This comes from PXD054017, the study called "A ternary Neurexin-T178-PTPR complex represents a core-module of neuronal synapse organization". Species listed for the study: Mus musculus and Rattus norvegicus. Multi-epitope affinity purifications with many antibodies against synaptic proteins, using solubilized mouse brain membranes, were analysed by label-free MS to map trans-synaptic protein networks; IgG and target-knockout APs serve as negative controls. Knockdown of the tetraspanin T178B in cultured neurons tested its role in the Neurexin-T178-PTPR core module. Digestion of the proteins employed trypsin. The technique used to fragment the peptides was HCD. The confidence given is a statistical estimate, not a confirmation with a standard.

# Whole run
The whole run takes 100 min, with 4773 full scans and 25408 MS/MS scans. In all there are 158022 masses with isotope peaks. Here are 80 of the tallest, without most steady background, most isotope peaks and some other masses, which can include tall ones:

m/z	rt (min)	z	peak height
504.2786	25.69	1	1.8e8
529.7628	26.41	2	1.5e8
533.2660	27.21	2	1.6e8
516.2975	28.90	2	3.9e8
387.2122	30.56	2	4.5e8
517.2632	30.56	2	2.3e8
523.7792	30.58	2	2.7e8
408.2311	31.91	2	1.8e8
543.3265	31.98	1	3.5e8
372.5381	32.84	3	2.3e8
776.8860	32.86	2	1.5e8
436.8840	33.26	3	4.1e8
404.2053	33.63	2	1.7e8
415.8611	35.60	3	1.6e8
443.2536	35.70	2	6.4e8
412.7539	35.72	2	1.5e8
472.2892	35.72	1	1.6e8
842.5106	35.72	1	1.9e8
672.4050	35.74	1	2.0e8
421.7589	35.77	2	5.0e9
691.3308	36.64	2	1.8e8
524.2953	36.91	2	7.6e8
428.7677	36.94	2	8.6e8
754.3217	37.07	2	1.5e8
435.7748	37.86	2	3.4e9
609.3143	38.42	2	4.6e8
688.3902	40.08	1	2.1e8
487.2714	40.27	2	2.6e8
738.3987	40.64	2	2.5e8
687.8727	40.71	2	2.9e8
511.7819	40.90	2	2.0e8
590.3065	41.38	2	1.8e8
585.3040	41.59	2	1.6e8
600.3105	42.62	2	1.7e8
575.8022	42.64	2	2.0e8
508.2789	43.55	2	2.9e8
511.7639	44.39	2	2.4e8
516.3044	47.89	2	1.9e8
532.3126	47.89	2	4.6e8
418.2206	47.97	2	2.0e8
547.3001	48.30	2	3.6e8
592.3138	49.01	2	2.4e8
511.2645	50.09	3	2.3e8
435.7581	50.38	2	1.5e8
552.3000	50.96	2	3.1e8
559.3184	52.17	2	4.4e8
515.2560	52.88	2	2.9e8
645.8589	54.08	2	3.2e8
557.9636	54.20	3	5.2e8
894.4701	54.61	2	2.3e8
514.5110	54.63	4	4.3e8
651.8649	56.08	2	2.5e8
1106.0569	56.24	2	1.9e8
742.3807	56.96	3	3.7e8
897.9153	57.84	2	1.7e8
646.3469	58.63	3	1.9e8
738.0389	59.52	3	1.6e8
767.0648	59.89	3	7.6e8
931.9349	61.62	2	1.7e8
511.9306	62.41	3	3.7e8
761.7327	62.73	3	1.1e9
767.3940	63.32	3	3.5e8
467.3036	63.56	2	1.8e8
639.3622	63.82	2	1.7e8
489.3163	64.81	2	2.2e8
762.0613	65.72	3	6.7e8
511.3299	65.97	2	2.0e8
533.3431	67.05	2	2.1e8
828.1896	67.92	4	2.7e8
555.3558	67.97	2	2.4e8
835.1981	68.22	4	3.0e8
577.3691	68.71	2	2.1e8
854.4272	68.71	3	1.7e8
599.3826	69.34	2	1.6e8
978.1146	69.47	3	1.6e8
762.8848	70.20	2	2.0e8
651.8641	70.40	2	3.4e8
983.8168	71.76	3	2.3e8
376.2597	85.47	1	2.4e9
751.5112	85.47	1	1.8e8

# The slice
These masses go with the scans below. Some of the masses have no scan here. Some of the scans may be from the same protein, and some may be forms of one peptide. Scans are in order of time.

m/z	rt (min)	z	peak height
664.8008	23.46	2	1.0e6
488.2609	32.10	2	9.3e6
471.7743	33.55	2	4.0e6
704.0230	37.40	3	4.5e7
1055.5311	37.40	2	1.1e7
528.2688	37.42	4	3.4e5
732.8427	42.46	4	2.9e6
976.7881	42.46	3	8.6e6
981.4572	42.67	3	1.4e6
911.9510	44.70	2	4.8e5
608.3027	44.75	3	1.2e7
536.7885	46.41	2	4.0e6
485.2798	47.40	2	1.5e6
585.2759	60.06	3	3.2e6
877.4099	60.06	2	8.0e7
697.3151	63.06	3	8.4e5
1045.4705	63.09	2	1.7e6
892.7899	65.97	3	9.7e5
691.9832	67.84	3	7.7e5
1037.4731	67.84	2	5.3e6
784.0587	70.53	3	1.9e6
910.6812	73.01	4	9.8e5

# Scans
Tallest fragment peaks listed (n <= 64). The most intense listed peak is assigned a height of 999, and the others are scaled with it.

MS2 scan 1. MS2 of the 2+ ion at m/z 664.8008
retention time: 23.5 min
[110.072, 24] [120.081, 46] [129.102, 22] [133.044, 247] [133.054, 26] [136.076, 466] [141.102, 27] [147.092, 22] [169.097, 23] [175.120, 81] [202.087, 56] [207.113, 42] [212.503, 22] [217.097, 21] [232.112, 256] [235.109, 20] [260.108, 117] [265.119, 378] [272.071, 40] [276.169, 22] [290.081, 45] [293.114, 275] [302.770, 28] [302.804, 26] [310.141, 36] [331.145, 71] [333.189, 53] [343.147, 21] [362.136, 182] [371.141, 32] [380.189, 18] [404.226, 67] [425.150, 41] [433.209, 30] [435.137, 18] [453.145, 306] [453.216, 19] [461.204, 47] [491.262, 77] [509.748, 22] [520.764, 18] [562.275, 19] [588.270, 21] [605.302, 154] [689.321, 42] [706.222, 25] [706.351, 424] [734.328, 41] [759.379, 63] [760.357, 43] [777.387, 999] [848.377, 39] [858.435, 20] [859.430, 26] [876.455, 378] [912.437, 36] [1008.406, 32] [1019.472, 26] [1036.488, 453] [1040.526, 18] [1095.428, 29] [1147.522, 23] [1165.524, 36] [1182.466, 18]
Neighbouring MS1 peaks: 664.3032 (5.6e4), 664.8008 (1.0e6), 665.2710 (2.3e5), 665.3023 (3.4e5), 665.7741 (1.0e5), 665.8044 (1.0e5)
Matched peaks:
m/z 777.387: y8
m/z 136.076: Imm-Y
m/z 1036.488: y10
m/z 706.351: y7
m/z 876.455: y9
m/z 265.119: a2
m/z 453.145: b3
m/z 293.114: b2
m/z 232.112: int(C[Carbamidomethyl]V-CO)
m/z 133.044: Imm-C(cam)
m/z 605.302: y6
m/z 260.108: int(C[Carbamidomethyl]V)
m/z 175.120: y1
m/z 491.262: y5
m/z 331.145: int(C[Carbamidomethyl]VA)
m/z 404.226: y4
m/z 759.379: y8-H2O
m/z 333.189: y3
m/z 290.081: int(EC[Carbamidomethyl])
m/z 760.357: y8-NH3
m/z 689.321: y7-NH3
m/z 425.150: a3
m/z 272.071: int(EC[Carbamidomethyl]-H2O)
m/z 1165.524: y11
m/z 859.430: y9-NH3
m/z 1147.522: y11-H2O
m/z 276.169: y2
m/z 588.270: y6-NH3
m/z 435.137: b3-H2O
m/z 380.189: y8-H2O 2+
Leading candidate: YEC[Carbamidomethyl]VATNSAGTR (confidence 0.99)

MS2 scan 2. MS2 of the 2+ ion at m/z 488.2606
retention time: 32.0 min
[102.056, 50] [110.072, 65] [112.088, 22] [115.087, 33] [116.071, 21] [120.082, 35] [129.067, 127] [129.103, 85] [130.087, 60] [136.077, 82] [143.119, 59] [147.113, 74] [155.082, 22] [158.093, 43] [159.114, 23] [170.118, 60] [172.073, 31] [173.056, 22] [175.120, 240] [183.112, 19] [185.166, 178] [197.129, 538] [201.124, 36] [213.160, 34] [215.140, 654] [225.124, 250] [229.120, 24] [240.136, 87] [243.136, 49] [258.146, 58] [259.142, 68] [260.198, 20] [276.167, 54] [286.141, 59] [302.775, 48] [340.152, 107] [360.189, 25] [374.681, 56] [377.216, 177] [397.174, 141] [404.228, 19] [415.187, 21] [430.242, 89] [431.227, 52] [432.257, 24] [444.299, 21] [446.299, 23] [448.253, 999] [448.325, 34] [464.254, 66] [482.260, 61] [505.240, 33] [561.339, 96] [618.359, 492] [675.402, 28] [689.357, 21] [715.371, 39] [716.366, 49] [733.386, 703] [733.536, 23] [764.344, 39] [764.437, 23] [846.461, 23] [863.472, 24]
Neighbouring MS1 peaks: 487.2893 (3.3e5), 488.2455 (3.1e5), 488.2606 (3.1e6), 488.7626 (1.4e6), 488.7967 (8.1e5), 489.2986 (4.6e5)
Matched peaks:
m/z 448.253: y4
m/z 733.386: y7
m/z 215.140: a2
m/z 618.359: y6
m/z 225.124: b2-H2O
m/z 175.120: y1
m/z 377.216: y3
m/z 397.174: b4-H2O
m/z 340.152: b3-H2O
m/z 561.339: y5
m/z 430.242: y4-H2O
m/z 259.142: y2-NH3
m/z 286.141: int(IDG)
m/z 276.167: y2
m/z 431.227: y4-NH3
m/z 102.056: a1
m/z 716.366: y7-NH3
m/z 243.136: b2
m/z 158.093: y1-NH3
m/z 715.371: y7-H2O
m/z 201.124: int(ID-CO)
m/z 360.189: y3-NH3
m/z 229.120: int(ID)
m/z 112.088: Imm-R-NH3
m/z 173.056: int(DG)
m/z 415.187: b4
Leading candidate: EIDGIATTR (confidence 0.99)

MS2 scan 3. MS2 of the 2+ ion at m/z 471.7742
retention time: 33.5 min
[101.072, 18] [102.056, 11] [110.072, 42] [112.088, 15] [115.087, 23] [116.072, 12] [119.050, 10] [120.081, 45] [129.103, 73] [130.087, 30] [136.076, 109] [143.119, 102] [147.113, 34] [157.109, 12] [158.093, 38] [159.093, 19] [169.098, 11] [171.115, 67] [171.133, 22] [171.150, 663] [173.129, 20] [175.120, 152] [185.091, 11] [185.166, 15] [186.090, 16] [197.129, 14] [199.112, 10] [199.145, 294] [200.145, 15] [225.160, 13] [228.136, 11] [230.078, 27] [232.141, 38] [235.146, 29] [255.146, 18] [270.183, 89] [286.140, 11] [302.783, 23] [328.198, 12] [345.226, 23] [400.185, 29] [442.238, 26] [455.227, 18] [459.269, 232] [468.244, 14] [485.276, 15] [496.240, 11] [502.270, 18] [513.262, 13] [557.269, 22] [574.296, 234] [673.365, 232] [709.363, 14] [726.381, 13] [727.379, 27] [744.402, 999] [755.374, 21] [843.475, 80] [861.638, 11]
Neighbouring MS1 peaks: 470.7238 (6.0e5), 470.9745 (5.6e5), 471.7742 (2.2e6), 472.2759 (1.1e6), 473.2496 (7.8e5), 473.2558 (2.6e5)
Matched peaks:
m/z 744.402: y7
m/z 171.150: a2
m/z 199.145: b2
m/z 574.296: y5
m/z 459.269: y4
m/z 673.365: y6
m/z 175.120: y1
m/z 143.119: int(VA-CO)
m/z 270.183: b3
m/z 843.475: y8
m/z 171.115: int(VA)
m/z 232.141: y2
m/z 158.093: y1-NH3
m/z 400.185: int(AVN[Deamidated]N)
m/z 727.379: y7-NH3
m/z 230.078: int(N[Deamidated]N)
m/z 442.238: y4-NH3
m/z 345.226: y3
m/z 557.269: y5-NH3
m/z 112.088: Imm-R-NH3
m/z 157.109: y1-H2O
m/z 328.198: y3-NH3
m/z 286.140: int(AVN[Deamidated])
m/z 228.136: int(NI)
Leading candidate: VVAVN[Deamidated]NIGR (confidence 0.98)

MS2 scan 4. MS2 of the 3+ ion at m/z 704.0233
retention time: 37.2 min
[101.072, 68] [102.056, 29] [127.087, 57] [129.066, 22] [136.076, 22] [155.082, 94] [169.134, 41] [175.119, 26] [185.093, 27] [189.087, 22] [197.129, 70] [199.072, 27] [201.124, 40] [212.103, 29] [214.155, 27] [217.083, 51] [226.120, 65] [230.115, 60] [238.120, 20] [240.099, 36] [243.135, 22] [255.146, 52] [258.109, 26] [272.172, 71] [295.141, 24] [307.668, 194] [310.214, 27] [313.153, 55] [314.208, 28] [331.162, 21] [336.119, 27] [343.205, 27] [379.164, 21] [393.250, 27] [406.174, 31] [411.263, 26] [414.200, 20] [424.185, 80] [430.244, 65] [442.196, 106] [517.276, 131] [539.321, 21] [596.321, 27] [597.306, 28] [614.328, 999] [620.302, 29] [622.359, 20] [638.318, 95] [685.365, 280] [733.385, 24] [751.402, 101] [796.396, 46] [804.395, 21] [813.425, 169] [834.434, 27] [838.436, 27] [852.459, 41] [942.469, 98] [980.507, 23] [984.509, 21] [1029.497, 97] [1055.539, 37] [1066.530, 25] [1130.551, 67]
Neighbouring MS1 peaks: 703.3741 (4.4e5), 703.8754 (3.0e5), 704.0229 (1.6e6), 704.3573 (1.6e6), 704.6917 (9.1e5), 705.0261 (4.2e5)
Matched peaks:
m/z 614.328: y6
m/z 685.365: y7
m/z 307.668: y6 2+
m/z 813.425: y8
m/z 517.276: y5
m/z 442.196: b5
m/z 751.402: b8
m/z 942.469: y9
m/z 1029.497: y10
m/z 638.318: b7
m/z 155.082: b2
m/z 424.185: b5-H2O
m/z 272.172: y2
m/z 197.129: int(PV)
m/z 101.072: Imm-Q
m/z 1130.551: y11
m/z 430.244: y4
m/z 226.120: b3
m/z 230.115: int(TQ)
m/z 127.087: a2
m/z 313.153: b4
m/z 255.146: y2-NH3
m/z 217.083: int(SE)
m/z 796.396: y8-NH3
m/z 169.134: int(PV-CO)
m/z 852.459: b9
m/z 240.099: int(EQ-H2O)
m/z 102.056: Imm-E
m/z 620.302: b7-H2O
m/z 212.103: int(TQ-H2O)
m/z 597.306: y6-NH3
m/z 314.208: int(VLT)
m/z 834.434: b9-H2O
m/z 310.214: int(PVL)
m/z 185.093: int(PS)
m/z 596.321: y6-H2O
m/z 343.205: y3
m/z 199.072: int(SE-H2O)
m/z 411.263: int(PVLT)
m/z 175.119: y1
m/z 258.109: int(EQ)
m/z 295.141: b4-H2O
m/z 733.385: b8-H2O
m/z 980.507: b10
m/z 189.087: int(TS)
m/z 539.321: int(PVLTQ)
m/z 331.162: int(TQT)
m/z 414.200: a5
Leading candidate: GPASEPVLTQTSEQAPSSAPR (confidence 0.99)

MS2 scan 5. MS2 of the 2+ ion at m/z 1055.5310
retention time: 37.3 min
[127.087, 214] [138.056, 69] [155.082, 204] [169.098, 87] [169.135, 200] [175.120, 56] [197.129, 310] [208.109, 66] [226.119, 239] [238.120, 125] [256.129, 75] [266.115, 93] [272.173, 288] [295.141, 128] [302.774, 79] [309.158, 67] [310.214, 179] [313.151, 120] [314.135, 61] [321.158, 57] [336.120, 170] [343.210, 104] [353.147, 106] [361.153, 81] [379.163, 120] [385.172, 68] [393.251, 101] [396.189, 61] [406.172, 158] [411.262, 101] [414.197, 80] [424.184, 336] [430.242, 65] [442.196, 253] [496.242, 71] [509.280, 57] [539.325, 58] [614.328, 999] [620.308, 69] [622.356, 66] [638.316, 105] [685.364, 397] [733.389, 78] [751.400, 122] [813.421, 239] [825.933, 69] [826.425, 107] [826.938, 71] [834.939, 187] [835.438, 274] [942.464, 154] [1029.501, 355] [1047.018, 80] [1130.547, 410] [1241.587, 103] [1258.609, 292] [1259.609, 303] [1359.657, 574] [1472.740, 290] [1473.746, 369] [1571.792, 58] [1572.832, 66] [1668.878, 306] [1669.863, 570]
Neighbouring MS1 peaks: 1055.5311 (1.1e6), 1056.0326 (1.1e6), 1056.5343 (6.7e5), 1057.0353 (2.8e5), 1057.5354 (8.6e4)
The same neutral mass as scan 4, at another charge and at about the same time. Recurring here: that scan's y3, y4, y6, y7, y8, y9, y10 and y11.
Matched peaks:
m/z 614.328: y6
m/z 1359.657: y13
m/z 1130.547: y11
m/z 685.364: y7
m/z 1473.746: y14 M+1
m/z 1029.501: y10
m/z 424.184: b5-H2O
m/z 197.129: int(PV)
m/z 1668.878: y16
m/z 1259.609: y12 M+1
m/z 1258.609: y12
m/z 1472.740: y14
m/z 272.173: y2
m/z 835.438: y16 2+ M+1
m/z 442.196: b5
m/z 226.119: b3
m/z 813.421: y8
m/z 127.087: a2
m/z 155.082: b2
m/z 169.135: int(PV-CO)
m/z 834.939: y16 2+
m/z 310.214: int(PVL)
m/z 942.464: y9
m/z 295.141: b4-H2O
m/z 238.120: int(PAS-H2O)
m/z 751.400: b8
m/z 313.151: b4
m/z 826.425: y16-NH3 2+
m/z 638.316: b7
m/z 343.210: y3
m/z 1241.587: y12-NH3
m/z 411.262: int(PVLT)
m/z 169.098: int(PA)
m/z 414.197: a5
m/z 1047.018: p-NH3 2+
m/z 733.389: b8-H2O
m/z 256.129: int(PAS)
m/z 620.308: b7-H2O
m/z 825.933: y16-H2O 2+
m/z 385.172: int(PASE)
m/z 208.109: b3-H2O
m/z 430.242: y4
m/z 314.135: int(SEP)
m/z 539.325: int(PVLTQ)
m/z 175.120: y1
Leading candidate: GPASEPVLTQTSEQAPSSAPR (confidence 0.99)

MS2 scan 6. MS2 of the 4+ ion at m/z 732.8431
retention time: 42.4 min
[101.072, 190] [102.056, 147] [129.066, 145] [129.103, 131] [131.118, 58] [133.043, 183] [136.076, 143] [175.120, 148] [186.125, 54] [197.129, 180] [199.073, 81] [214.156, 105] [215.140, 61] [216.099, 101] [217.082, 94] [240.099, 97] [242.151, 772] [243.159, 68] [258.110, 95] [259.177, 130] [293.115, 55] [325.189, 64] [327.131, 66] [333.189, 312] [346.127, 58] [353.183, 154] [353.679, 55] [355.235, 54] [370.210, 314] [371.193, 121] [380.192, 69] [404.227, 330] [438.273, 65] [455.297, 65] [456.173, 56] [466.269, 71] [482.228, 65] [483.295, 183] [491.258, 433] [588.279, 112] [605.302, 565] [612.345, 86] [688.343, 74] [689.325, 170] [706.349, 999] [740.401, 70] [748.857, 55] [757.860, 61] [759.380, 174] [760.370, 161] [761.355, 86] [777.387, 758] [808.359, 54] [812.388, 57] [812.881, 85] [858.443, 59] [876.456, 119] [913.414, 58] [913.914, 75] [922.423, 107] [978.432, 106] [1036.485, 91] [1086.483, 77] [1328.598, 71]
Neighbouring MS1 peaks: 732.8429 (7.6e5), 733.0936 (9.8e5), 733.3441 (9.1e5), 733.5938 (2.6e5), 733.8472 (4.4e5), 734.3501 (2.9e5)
Compared with scan 1, the neutral mass is about 1599.76 Da heavier. The peaks in common include scan 1's y3, y4, y5, y6, y7, y8, y9 and y10.
Matched peaks:
m/z 706.349: y7
m/z 242.151: b3
m/z 777.387: y8
m/z 605.302: y6
m/z 491.258: y5
m/z 404.227: y4
m/z 370.210: b4
m/z 333.189: y3
m/z 101.072: a2
m/z 133.043: Imm-C(cam)
m/z 483.295: b5
m/z 759.380: y8-H2O
m/z 689.325: y7-NH3
m/z 353.183: b4-NH3
m/z 175.120: y1
m/z 102.056: Imm-E
m/z 129.066: b2
m/z 136.076: Imm-Y
m/z 371.193: int(QIE)
m/z 876.456: y9
m/z 588.279: y6-NH3
m/z 922.423: y17 2+
m/z 978.432: y18-NH3 2+
m/z 214.156: a3
m/z 216.099: int(QS)
m/z 240.099: int(EQ-H2O)
m/z 258.110: int(EQ)
m/z 217.082: int(SE)
m/z 1036.485: y10
m/z 812.881: y15-NH3 2+
m/z 199.073: int(SE-H2O)
m/z 913.914: y17-H2O 2+ M+1
m/z 688.343: y7-H2O
m/z 466.269: b5-NH3
m/z 1328.598: y12
m/z 740.401: b7
m/z 380.192: y8-H2O 2+
m/z 455.297: a5
m/z 858.443: y9-H2O
m/z 913.414: y17-H2O 2+
m/z 346.127: int(SEE)
m/z 812.388: y15-H2O 2+
m/z 353.679: y7 2+
m/z 293.115: int(YE)
m/z 355.235: int(LQI)
m/z 186.125: int(GK)
Leading candidate: GALQIEQSEESDQGKYEC[Carbamidomethyl]VATNSAGTR (confidence 0.99)

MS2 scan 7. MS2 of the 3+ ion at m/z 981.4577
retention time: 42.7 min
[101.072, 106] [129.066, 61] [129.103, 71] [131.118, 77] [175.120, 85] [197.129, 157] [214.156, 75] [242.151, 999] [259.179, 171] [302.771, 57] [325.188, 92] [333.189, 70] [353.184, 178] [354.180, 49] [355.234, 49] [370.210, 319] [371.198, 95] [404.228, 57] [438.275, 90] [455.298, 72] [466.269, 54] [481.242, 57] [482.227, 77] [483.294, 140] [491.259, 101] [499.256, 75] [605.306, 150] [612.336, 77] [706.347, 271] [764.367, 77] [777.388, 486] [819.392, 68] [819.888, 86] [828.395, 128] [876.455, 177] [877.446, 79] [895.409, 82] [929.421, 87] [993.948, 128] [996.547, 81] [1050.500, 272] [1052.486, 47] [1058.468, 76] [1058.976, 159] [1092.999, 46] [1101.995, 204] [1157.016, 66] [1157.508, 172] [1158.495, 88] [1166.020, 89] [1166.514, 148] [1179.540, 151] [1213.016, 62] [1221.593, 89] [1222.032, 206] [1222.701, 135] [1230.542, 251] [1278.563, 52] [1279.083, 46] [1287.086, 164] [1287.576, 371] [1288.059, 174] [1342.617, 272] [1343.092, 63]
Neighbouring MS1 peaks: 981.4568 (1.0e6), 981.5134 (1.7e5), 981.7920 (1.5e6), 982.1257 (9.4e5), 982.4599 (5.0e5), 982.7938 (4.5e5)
Against scan 6, this peptide measures about 14.01 Da heavier. Shared peaks include that scan's y1, y3, y4, y5, y6, y7, y8 and y9. Shifted by that mass, divided by the ion's charge: that scan's y10 to 1050.500, y12 to 1342.617, y17 2+ to 929.421.
Matched peaks:
m/z 242.151: b3
m/z 777.388: y8
m/z 1287.576: b12
m/z 370.210: b4
m/z 1050.500: y10
m/z 1342.617: y12
m/z 706.347: y7
m/z 1230.542: y22 2+
m/z 1222.032: y22-NH3 2+
m/z 1101.995: y20 2+
m/z 353.184: b4-NH3
m/z 876.455: y9
m/z 1157.508: y21-NH3 2+
m/z 1287.086: y23 2+
m/z 1058.976: y19 2+ M+1
m/z 1179.540: y11
m/z 605.306: y6
m/z 1166.514: y21 2+ M+1
m/z 483.294: b5
m/z 828.395: y15 2+
m/z 993.948: y18 2+
m/z 101.072: a2
m/z 491.259: y5
m/z 1166.020: y21 2+
m/z 929.421: y17 2+
m/z 819.888: y15-NH3 2+
m/z 175.120: y1
m/z 764.367: y14 2+
m/z 612.336: b6
m/z 1058.468: y19 2+
m/z 214.156: a3
m/z 499.256: int(QIEQ)
m/z 455.298: a5
m/z 333.189: y3
m/z 819.392: y15-H2O 2+
m/z 1157.016: y21-H2O 2+
m/z 129.066: b2
m/z 404.228: y4
m/z 466.269: b5-NH3
m/z 1278.563: y23-NH3 2+
m/z 355.234: int(LQI)
Leading candidate: GALQIEQSEESDQGKYEC[Propionamide]VATNSAGTR (confidence 0.90)

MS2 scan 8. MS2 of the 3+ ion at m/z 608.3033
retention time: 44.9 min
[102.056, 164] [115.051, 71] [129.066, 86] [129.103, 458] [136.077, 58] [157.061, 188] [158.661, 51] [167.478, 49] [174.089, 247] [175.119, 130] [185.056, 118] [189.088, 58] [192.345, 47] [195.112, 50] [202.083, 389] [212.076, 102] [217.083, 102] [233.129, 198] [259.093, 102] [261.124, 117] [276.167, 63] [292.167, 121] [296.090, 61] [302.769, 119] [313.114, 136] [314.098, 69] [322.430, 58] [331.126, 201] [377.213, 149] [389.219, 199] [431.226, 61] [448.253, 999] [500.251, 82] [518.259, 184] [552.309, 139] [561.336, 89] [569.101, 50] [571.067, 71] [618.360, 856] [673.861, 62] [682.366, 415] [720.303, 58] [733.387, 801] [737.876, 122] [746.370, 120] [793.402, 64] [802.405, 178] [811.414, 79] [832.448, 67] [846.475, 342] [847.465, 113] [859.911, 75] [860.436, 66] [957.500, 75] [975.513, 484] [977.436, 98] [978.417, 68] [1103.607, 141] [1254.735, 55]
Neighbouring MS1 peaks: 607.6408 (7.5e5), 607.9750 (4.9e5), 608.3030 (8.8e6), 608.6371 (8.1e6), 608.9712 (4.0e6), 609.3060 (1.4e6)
Against scan 2, this peptide measures about 847.38 Da heavier. Shared peaks include scan 2's y1, y2, y3, y4, y5, y6 and y7.
Matched peaks:
m/z 448.253: y4
m/z 618.360: y6
m/z 733.387: y7
m/z 975.513: y9
m/z 682.366: y12 2+
m/z 202.083: b2
m/z 846.475: y8
m/z 174.089: a2
m/z 331.126: b3
m/z 389.219: int(PYK)
m/z 233.129: int(PY-CO)
m/z 518.259: int(EPYK)
m/z 802.405: y14-H2O 2+
m/z 102.056: Imm-E
m/z 377.213: y3
m/z 1103.607: y10
m/z 552.309: y10 2+
m/z 313.114: b3-H2O
m/z 175.119: y1
m/z 737.876: y13-H2O 2+
m/z 292.167: int(YK)
m/z 746.370: int(PYKEID)
m/z 185.056: b2-NH3
m/z 261.124: int(PY)
m/z 217.083: int(SE)
m/z 259.093: int(EE)
m/z 977.436: b8
m/z 561.336: y5
m/z 811.414: y14 2+
m/z 957.500: y9-H2O
m/z 314.098: b3-NH3
m/z 276.167: y2
m/z 673.861: y12-NH3 2+
m/z 431.226: y4-NH3
m/z 189.088: int(SE-CO)
m/z 136.077: Imm-Y
Leading candidate: NSEEPYKEIDGIATTR (confidence 0.99)

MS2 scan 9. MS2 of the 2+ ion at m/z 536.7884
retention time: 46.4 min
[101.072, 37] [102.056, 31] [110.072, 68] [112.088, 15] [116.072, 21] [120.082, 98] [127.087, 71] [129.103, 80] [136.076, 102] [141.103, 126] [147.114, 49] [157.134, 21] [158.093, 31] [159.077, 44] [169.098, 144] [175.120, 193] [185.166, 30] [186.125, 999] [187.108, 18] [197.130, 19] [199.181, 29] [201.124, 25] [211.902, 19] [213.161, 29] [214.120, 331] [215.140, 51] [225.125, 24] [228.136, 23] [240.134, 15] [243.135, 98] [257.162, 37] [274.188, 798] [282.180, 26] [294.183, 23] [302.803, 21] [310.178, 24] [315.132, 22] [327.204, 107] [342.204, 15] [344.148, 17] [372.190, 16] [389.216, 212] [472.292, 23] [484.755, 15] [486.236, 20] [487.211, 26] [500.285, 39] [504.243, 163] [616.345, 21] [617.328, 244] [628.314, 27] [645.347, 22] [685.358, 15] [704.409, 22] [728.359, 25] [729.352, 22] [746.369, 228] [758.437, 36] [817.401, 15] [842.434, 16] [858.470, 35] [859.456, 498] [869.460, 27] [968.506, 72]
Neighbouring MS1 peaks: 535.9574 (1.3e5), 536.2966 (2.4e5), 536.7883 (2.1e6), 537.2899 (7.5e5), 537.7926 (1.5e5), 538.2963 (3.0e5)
Matched peaks:
m/z 186.125: a2
m/z 274.188: y2
m/z 859.456: y7
m/z 214.120: b2
m/z 617.328: y5
m/z 746.369: y6
m/z 389.216: y3
m/z 175.120: y1
m/z 504.243: y4
m/z 327.204: b3
m/z 243.135: int(LE)
m/z 215.140: int(LE-CO)
m/z 257.162: y2-NH3
m/z 102.056: Imm-E
m/z 158.093: y1-NH3
m/z 185.166: int(VL-CO)
m/z 213.161: int(VL)
m/z 728.359: y6-H2O
m/z 225.125: int(LE-H2O)
m/z 310.178: b3-NH3
m/z 486.236: y4-H2O
m/z 344.148: int(LN[Deamidated]D)
m/z 842.434: y7-NH3
m/z 372.190: y3-NH3
m/z 112.088: Imm-R-NH3
m/z 342.204: int(VLE)
Leading candidate: NVLELN[Deamidated]DVR (confidence 0.99)

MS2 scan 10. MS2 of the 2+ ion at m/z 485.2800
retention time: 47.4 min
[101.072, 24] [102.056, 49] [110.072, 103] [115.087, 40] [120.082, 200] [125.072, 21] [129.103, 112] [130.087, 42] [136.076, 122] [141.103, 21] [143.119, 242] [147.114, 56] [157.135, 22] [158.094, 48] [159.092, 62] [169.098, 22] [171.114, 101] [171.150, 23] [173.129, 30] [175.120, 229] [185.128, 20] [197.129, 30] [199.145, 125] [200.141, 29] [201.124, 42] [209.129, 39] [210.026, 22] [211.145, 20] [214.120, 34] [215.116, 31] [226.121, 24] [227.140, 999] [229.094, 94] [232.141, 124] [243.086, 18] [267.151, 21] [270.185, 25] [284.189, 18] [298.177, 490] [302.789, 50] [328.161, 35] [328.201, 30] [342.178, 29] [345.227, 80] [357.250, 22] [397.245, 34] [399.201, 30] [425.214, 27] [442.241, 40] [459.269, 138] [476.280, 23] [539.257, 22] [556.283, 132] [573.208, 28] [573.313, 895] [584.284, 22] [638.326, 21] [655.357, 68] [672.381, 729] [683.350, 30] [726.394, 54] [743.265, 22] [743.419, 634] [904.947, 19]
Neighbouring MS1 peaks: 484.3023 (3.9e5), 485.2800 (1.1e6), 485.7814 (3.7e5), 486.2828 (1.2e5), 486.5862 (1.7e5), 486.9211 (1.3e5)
Against scan 3, the neutral mass is about 27.01 Da heavier. Shared peaks include scan 3's y1, y2, y3 and y4.
Matched peaks:
m/z 227.140: b2
m/z 573.313: y5
m/z 672.381: y6
m/z 743.419: y7
m/z 298.177: b3
m/z 143.119: int(VA-CO)
m/z 175.120: y1
m/z 459.269: y4
m/z 556.283: y5-NH3
m/z 199.145: a2
m/z 232.141: y2
m/z 171.114: int(VA)
m/z 229.094: int(NN)
m/z 345.227: y3
m/z 655.357: y6-NH3
m/z 726.394: y7-NH3
m/z 158.094: y1-NH3
m/z 442.241: y4-NH3
m/z 209.129: b2-H2O
m/z 328.161: int(VNN)
m/z 397.245: b4
m/z 214.120: int(VN)
m/z 215.116: y2-NH3
m/z 399.201: int(AVNN)
m/z 328.201: y3-NH3
m/z 342.178: int(NNI)
m/z 270.185: a3
Leading candidate: [Formyl]-VVAVNNIGR (confidence 0.85) / another sequence or form (confidence 0.15)

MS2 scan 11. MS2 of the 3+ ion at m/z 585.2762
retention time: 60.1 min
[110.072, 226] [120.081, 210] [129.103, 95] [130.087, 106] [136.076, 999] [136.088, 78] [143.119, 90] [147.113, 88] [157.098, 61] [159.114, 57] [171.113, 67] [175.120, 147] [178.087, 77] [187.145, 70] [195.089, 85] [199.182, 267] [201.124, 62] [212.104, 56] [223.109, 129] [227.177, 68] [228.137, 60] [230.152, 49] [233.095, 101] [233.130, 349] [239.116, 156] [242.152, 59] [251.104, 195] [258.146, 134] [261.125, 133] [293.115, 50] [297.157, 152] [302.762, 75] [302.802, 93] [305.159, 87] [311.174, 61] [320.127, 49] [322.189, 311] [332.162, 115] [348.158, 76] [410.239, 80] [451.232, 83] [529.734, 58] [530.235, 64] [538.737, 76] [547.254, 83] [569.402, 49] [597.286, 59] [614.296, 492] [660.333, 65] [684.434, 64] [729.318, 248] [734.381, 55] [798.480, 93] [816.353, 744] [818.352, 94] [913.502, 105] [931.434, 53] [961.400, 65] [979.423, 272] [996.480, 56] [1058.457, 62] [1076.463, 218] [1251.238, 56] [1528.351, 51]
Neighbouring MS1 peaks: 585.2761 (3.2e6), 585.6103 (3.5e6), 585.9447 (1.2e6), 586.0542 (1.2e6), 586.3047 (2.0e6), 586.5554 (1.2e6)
Matched peaks:
m/z 136.076: Imm-Y
m/z 816.353: y6
m/z 614.296: y4
m/z 233.130: int(PY-CO)
m/z 322.189: y2
m/z 979.423: y7
m/z 729.318: y5
m/z 1076.463: y8
m/z 120.081: Imm-F
m/z 251.104: b2
m/z 175.120: y1
m/z 258.146: int(SVA)
m/z 261.125: int(PY)
m/z 223.109: a2
m/z 332.162: b3-H2O
m/z 233.095: b2-H2O
m/z 143.119: int(VA-CO)
m/z 305.159: y2-NH3
m/z 451.232: y3
m/z 348.158: int(SPY)
m/z 538.737: y8 2+
m/z 171.113: int(VA)
m/z 660.333: b7-H2O
m/z 961.400: y7-H2O
m/z 530.235: y8-NH3 2+
m/z 201.124: int(LS)
m/z 1058.457: y8-H2O
m/z 228.137: int(VAG)
m/z 242.152: int(AGL)
m/z 529.734: y8-H2O 2+
m/z 293.115: int(YE)
Leading candidate: YSVAGLSPYSDYEFR (confidence 0.98)

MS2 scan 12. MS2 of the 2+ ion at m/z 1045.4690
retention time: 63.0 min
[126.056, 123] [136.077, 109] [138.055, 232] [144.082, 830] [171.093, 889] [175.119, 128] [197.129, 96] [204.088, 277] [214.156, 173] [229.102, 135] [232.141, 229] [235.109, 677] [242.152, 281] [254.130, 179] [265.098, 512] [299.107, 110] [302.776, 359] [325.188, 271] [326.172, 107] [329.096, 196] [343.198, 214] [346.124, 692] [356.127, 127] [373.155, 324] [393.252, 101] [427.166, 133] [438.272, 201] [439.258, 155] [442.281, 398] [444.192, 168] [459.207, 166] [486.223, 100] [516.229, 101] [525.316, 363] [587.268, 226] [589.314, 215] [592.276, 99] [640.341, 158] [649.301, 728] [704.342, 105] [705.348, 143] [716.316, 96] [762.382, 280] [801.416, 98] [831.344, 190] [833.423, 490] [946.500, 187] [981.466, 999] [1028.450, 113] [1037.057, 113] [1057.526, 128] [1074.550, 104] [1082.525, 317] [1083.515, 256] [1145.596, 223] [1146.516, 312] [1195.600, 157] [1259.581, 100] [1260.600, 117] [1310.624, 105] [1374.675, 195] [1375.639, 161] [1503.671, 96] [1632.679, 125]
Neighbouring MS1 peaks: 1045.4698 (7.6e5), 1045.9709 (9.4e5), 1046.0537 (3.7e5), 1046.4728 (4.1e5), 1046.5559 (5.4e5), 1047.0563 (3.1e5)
Matched peaks:
m/z 981.466: y9-CH4SO
m/z 346.124: b2
m/z 442.281: y4
m/z 525.316: y5-CH4SO
m/z 1146.516: y10
m/z 242.152: int(LGA)
m/z 232.141: y2
m/z 587.268: b5
m/z 589.314: y5
m/z 831.344: b7
m/z 459.207: b3
m/z 640.341: y6-CH4SO
m/z 1195.600: y11-CH4SO
m/z 175.119: y1
m/z 1028.450: y9-NH3
m/z 704.342: y6
m/z 1310.624: y12-CH4SO
m/z 516.229: b4
m/z 716.316: b6
m/z 1503.671: y13
Leading candidate: [Formyl]-WMLGAEDLTPEDDM[Oxidation]PIGR (confidence 0.90)

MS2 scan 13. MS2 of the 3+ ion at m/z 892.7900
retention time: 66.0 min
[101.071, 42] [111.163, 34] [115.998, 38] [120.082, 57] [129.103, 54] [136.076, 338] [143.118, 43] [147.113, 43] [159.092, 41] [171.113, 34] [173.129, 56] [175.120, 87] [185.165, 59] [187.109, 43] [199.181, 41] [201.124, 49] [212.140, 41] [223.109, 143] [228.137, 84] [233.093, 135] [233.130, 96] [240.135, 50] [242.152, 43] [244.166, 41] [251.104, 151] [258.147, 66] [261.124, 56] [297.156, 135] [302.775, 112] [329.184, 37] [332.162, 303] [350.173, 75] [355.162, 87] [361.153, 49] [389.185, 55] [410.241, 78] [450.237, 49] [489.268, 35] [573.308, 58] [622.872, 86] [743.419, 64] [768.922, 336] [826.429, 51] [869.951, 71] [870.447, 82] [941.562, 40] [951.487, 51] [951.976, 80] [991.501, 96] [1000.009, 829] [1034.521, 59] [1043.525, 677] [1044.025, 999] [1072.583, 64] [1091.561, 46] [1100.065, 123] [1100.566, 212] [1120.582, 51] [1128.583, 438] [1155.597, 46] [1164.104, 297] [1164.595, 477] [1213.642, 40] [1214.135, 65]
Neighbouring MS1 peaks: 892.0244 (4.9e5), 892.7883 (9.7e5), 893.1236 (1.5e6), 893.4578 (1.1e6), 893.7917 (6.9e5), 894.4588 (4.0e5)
Against scan 11, this peptide measures about 922.54 Da heavier. Recurring here: scan 11's b2 and y1. Moved by the same mass, divided by the ion's charge: scan 11's y8 2+ to 1000.009 (y17 2+ here).
Matched peaks:
m/z 1044.025: b19-NH3 2+
m/z 1000.009: y17 2+
m/z 1043.525: y18 2+
m/z 1128.583: y20 2+
m/z 136.076: Imm-Y
m/z 768.922: y13 2+
m/z 332.162: b3-H2O
m/z 1164.104: y21 2+
m/z 1100.566: y19 2+ M+1
m/z 251.104: b2
m/z 223.109: a2
m/z 233.093: b2-H2O
m/z 1100.065: y19 2+
m/z 233.130: int(PY-CO)
m/z 991.501: y17-NH3 2+
m/z 175.120: y1
m/z 622.872: y11 2+
m/z 228.137: int(NI)
m/z 870.447: y15 2+ M+1
m/z 350.173: b3
m/z 869.951: y15 2+
m/z 258.147: int(SVA)
m/z 1214.135: y22 2+ M+1
m/z 743.419: y7
m/z 1034.521: y18-H2O 2+
m/z 573.308: y5
m/z 120.082: Imm-F
m/z 261.124: int(PY)
m/z 173.129: int(LS-CO)
m/z 826.429: y14 2+
m/z 951.487: y16 2+
m/z 240.135: int(SVA-H2O)
m/z 201.124: int(LS)
m/z 1091.561: y19-NH3 2+
m/z 1155.597: y21-NH3 2+
m/z 143.118: int(VA-CO)
m/z 242.152: int(AGL)
m/z 187.109: int(SV)
m/z 941.562: y9
m/z 1213.642: y22 2+
m/z 329.184: int(AGLS)
m/z 171.113: int(VA)
Leading candidate: YSVAGLSPYSDYEFRVVAVNNIGR (confidence 0.99)

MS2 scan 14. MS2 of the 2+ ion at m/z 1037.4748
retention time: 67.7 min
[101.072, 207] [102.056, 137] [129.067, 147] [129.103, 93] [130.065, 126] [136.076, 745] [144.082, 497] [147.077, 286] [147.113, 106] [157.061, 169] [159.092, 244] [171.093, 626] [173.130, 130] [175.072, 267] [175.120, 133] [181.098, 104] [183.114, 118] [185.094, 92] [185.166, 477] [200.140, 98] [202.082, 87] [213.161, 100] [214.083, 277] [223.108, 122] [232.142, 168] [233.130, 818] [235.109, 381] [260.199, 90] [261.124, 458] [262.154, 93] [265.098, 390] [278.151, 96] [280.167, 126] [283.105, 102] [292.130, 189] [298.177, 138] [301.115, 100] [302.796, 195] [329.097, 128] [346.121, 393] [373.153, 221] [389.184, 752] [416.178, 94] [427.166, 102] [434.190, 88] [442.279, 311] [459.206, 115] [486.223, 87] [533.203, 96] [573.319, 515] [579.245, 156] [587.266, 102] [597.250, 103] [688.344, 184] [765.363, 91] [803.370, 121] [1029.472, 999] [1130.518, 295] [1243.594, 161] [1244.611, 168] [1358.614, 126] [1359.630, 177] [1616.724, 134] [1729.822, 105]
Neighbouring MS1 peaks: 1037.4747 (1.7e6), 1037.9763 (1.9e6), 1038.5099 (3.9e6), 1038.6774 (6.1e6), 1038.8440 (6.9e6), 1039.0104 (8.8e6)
Against scan 12, the neutral mass is about 15.99 Da lighter. Shared peaks include scan 12's b2, b3, b5, y1, y2 and y4. Moved by the same mass: scan 12's y5 to 573.319, y6 to 688.344, y10 to 1130.518.
Matched peaks:
m/z 1029.472: y9
m/z 573.319: y5
m/z 346.121: b2
m/z 442.279: y4
m/z 1130.518: y10
m/z 159.092: Imm-W
m/z 688.344: y6
m/z 232.142: y2
m/z 1243.594: y11
m/z 102.056: Imm-E
m/z 175.120: y1
m/z 1358.614: y12
m/z 803.370: y7
m/z 459.206: b3
m/z 587.266: b5
Leading candidate: [Formyl]-WMLGAEDLTPEDDMPIGR (confidence 0.85) / another sequence or form (confidence 0.15)

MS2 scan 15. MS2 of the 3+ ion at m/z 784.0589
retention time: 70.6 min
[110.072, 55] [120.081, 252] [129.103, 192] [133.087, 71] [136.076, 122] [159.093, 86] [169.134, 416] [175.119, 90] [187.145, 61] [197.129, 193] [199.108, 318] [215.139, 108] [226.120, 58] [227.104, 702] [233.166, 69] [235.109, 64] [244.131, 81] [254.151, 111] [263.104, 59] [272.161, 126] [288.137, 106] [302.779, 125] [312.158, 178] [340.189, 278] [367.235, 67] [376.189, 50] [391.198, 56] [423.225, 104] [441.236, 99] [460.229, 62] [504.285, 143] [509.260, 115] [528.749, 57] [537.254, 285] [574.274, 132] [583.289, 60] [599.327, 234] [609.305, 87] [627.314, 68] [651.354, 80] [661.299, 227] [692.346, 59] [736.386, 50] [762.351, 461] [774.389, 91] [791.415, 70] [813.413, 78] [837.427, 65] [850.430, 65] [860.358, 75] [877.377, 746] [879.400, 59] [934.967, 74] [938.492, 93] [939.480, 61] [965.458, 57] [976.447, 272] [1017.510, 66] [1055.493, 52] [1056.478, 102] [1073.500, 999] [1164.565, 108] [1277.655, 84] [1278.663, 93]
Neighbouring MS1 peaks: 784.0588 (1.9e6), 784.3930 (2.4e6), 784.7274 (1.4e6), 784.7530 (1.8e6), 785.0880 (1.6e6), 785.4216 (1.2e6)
Matched peaks:
m/z 1073.500: y10
m/z 877.377: y8
m/z 227.104: b2
m/z 762.351: y7
m/z 169.134: int(PV-CO)
m/z 199.108: a2
m/z 537.254: y10 2+
m/z 340.189: b3
m/z 976.447: y9
m/z 120.081: Imm-F
m/z 661.299: y6
m/z 197.129: int(PV)
m/z 312.158: int(PVD)
m/z 504.285: int(KDFL)
m/z 574.274: y5
m/z 509.260: b8 2+
m/z 215.139: int(IT)
m/z 1164.565: b9
m/z 288.137: int(TW)
m/z 423.225: b4-H2O
m/z 1056.478: y10-NH3
m/z 441.236: b4
m/z 1278.663: b10 M+1
m/z 774.389: b6
m/z 175.119: y1
m/z 609.305: b5-H2O
m/z 159.093: Imm-W
m/z 1277.655: b10
m/z 244.131: int(KD)
m/z 860.358: y8-NH3
m/z 627.314: b5
m/z 1017.510: b8
m/z 235.109: int(DF-CO)
m/z 460.229: y4
m/z 187.145: int(IT-CO)
m/z 263.104: int(DF)
m/z 528.749: y10-NH3 2+
m/z 391.198: int(FKD)
m/z 1055.493: y10-H2O
m/z 376.189: int(DFL)
Leading candidate: PEITWFKDFLPVDTSNNNGR (confidence 0.99)

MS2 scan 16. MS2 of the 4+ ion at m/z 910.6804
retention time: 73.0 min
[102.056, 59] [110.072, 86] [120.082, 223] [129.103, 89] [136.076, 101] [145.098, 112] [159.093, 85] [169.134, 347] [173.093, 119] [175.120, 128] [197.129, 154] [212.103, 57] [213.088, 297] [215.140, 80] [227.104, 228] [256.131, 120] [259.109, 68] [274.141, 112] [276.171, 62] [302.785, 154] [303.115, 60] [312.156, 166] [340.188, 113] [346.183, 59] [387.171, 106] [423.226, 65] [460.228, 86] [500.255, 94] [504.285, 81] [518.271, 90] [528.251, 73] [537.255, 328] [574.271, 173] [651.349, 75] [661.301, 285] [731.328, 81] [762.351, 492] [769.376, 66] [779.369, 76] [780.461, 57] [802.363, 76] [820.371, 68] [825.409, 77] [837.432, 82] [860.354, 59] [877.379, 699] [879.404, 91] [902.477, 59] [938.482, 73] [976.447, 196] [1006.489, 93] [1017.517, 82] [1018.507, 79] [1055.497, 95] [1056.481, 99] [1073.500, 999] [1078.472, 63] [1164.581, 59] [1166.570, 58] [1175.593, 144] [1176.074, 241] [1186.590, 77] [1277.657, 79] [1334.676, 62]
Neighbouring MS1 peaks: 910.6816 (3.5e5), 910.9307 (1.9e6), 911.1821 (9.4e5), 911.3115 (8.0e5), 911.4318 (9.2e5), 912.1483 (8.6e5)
Relative to scan 15, this peptide measures about 1289.54 Da heavier. Shared peaks include that scan's y4, y5, y6, y7, y8, y9, y10 and y10 2+.
Matched peaks:
m/z 1073.500: y10
m/z 877.379: y8
m/z 762.351: y7
m/z 169.134: int(PV-CO)
m/z 537.255: y10 2+
m/z 213.088: int(PD)
m/z 661.301: y6
m/z 227.104: int(PE)
m/z 120.082: Imm-F
m/z 976.447: y9
m/z 574.271: y5
m/z 312.156: int(PVD)
m/z 197.129: int(PV)
m/z 175.120: y1
m/z 256.131: b3-H2O
m/z 173.093: b2
m/z 340.188: int(PEI)
m/z 145.098: a2
m/z 274.141: b3
m/z 387.171: b4-H2O
m/z 1056.481: y10-NH3
m/z 1055.497: y10-H2O
m/z 500.255: b5-H2O
m/z 518.271: b5
m/z 460.228: y4
m/z 159.093: Imm-W
m/z 731.328: b7-H2O
m/z 504.285: int(KDFL)
m/z 215.140: int(IT)
m/z 1186.590: y11
m/z 802.363: b8-H2O
m/z 528.251: y10-H2O 2+
m/z 820.371: b8
m/z 1078.472: b11
m/z 276.171: int(FK)
m/z 303.115: int(C[Carbamidomethyl]AA)
m/z 860.354: y8-NH3
m/z 102.056: Imm-E
m/z 346.183: y3
m/z 1166.570: y20-H2O 2+
m/z 212.103: int(NP)
Leading candidate: TATMLC[Carbamidomethyl]AASGNPDPEITWFKDFLPVDTSNNNGR (confidence 0.99)

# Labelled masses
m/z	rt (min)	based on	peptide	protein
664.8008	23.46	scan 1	YEC[Carbamidomethyl]VATNSAGTR	Ptprd (or a close relative)
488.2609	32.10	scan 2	EIDGIATTR	Ptprd
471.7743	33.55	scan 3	VVAVN[Deamidated]NIGR	Ptprd
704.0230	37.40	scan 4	GPASEPVLTQTSEQAPSSAPR	Ptprd
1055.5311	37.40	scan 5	GPASEPVLTQTSEQAPSSAPR	Ptprd
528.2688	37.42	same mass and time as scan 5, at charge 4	GPASEPVLTQTSEQAPSSAPR	Ptprd
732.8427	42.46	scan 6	GALQIEQSEESDQGKYEC[Carbamidomethyl]VATNSAGTR	Ptprd
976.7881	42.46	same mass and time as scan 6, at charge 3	GALQIEQSEESDQGKYEC[Carbamidomethyl]VATNSAGTR	Ptprd
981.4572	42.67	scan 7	GALQIEQSEESDQGKYEC[Propionamide]VATNSAGTR	Ptprd
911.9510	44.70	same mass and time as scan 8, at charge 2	NSEEPYKEIDGIATTR	Ptprd
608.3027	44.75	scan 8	NSEEPYKEIDGIATTR	Ptprd
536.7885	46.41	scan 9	NVLELN[Deamidated]DVR	Ptprd
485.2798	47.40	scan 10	[Formyl]-VVAVNNIGR	Ptprd
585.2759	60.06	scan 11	YSVAGLSPYSDYEFR	Ptprd
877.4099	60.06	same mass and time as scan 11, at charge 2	YSVAGLSPYSDYEFR	Ptprd
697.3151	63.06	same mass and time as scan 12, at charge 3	[Formyl]-WMLGAEDLTPEDDM[Oxidation]PIGR	Ptprd
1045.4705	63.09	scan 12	[Formyl]-WMLGAEDLTPEDDM[Oxidation]PIGR	Ptprd
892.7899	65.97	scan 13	YSVAGLSPYSDYEFRVVAVNNIGR	Ptprd
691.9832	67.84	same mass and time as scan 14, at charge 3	[Formyl]-WMLGAEDLTPEDDMPIGR	Ptprd
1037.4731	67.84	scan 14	[Formyl]-WMLGAEDLTPEDDMPIGR	Ptprd
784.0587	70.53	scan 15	PEITWFKDFLPVDTSNNNGR	Ptprd
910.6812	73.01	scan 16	TATMLC[Carbamidomethyl]AASGNPDPEITWFKDFLPVDTSNNNGR	Ptprd

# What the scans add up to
- Scans 1, 2, 3, 4, 5, 6, 7, 8, 9, 10, 11, 12, 13, 14, 15 and 16: 12 peptides of Receptor-type tyrosine-protein phosphatase delta (Ptprd, Q64487, Mus musculus). These scans cover residues 142-174, 190-216, 269-295 and 362-422 of its 1912 residues. 1 of the peptides could also come from a close relative.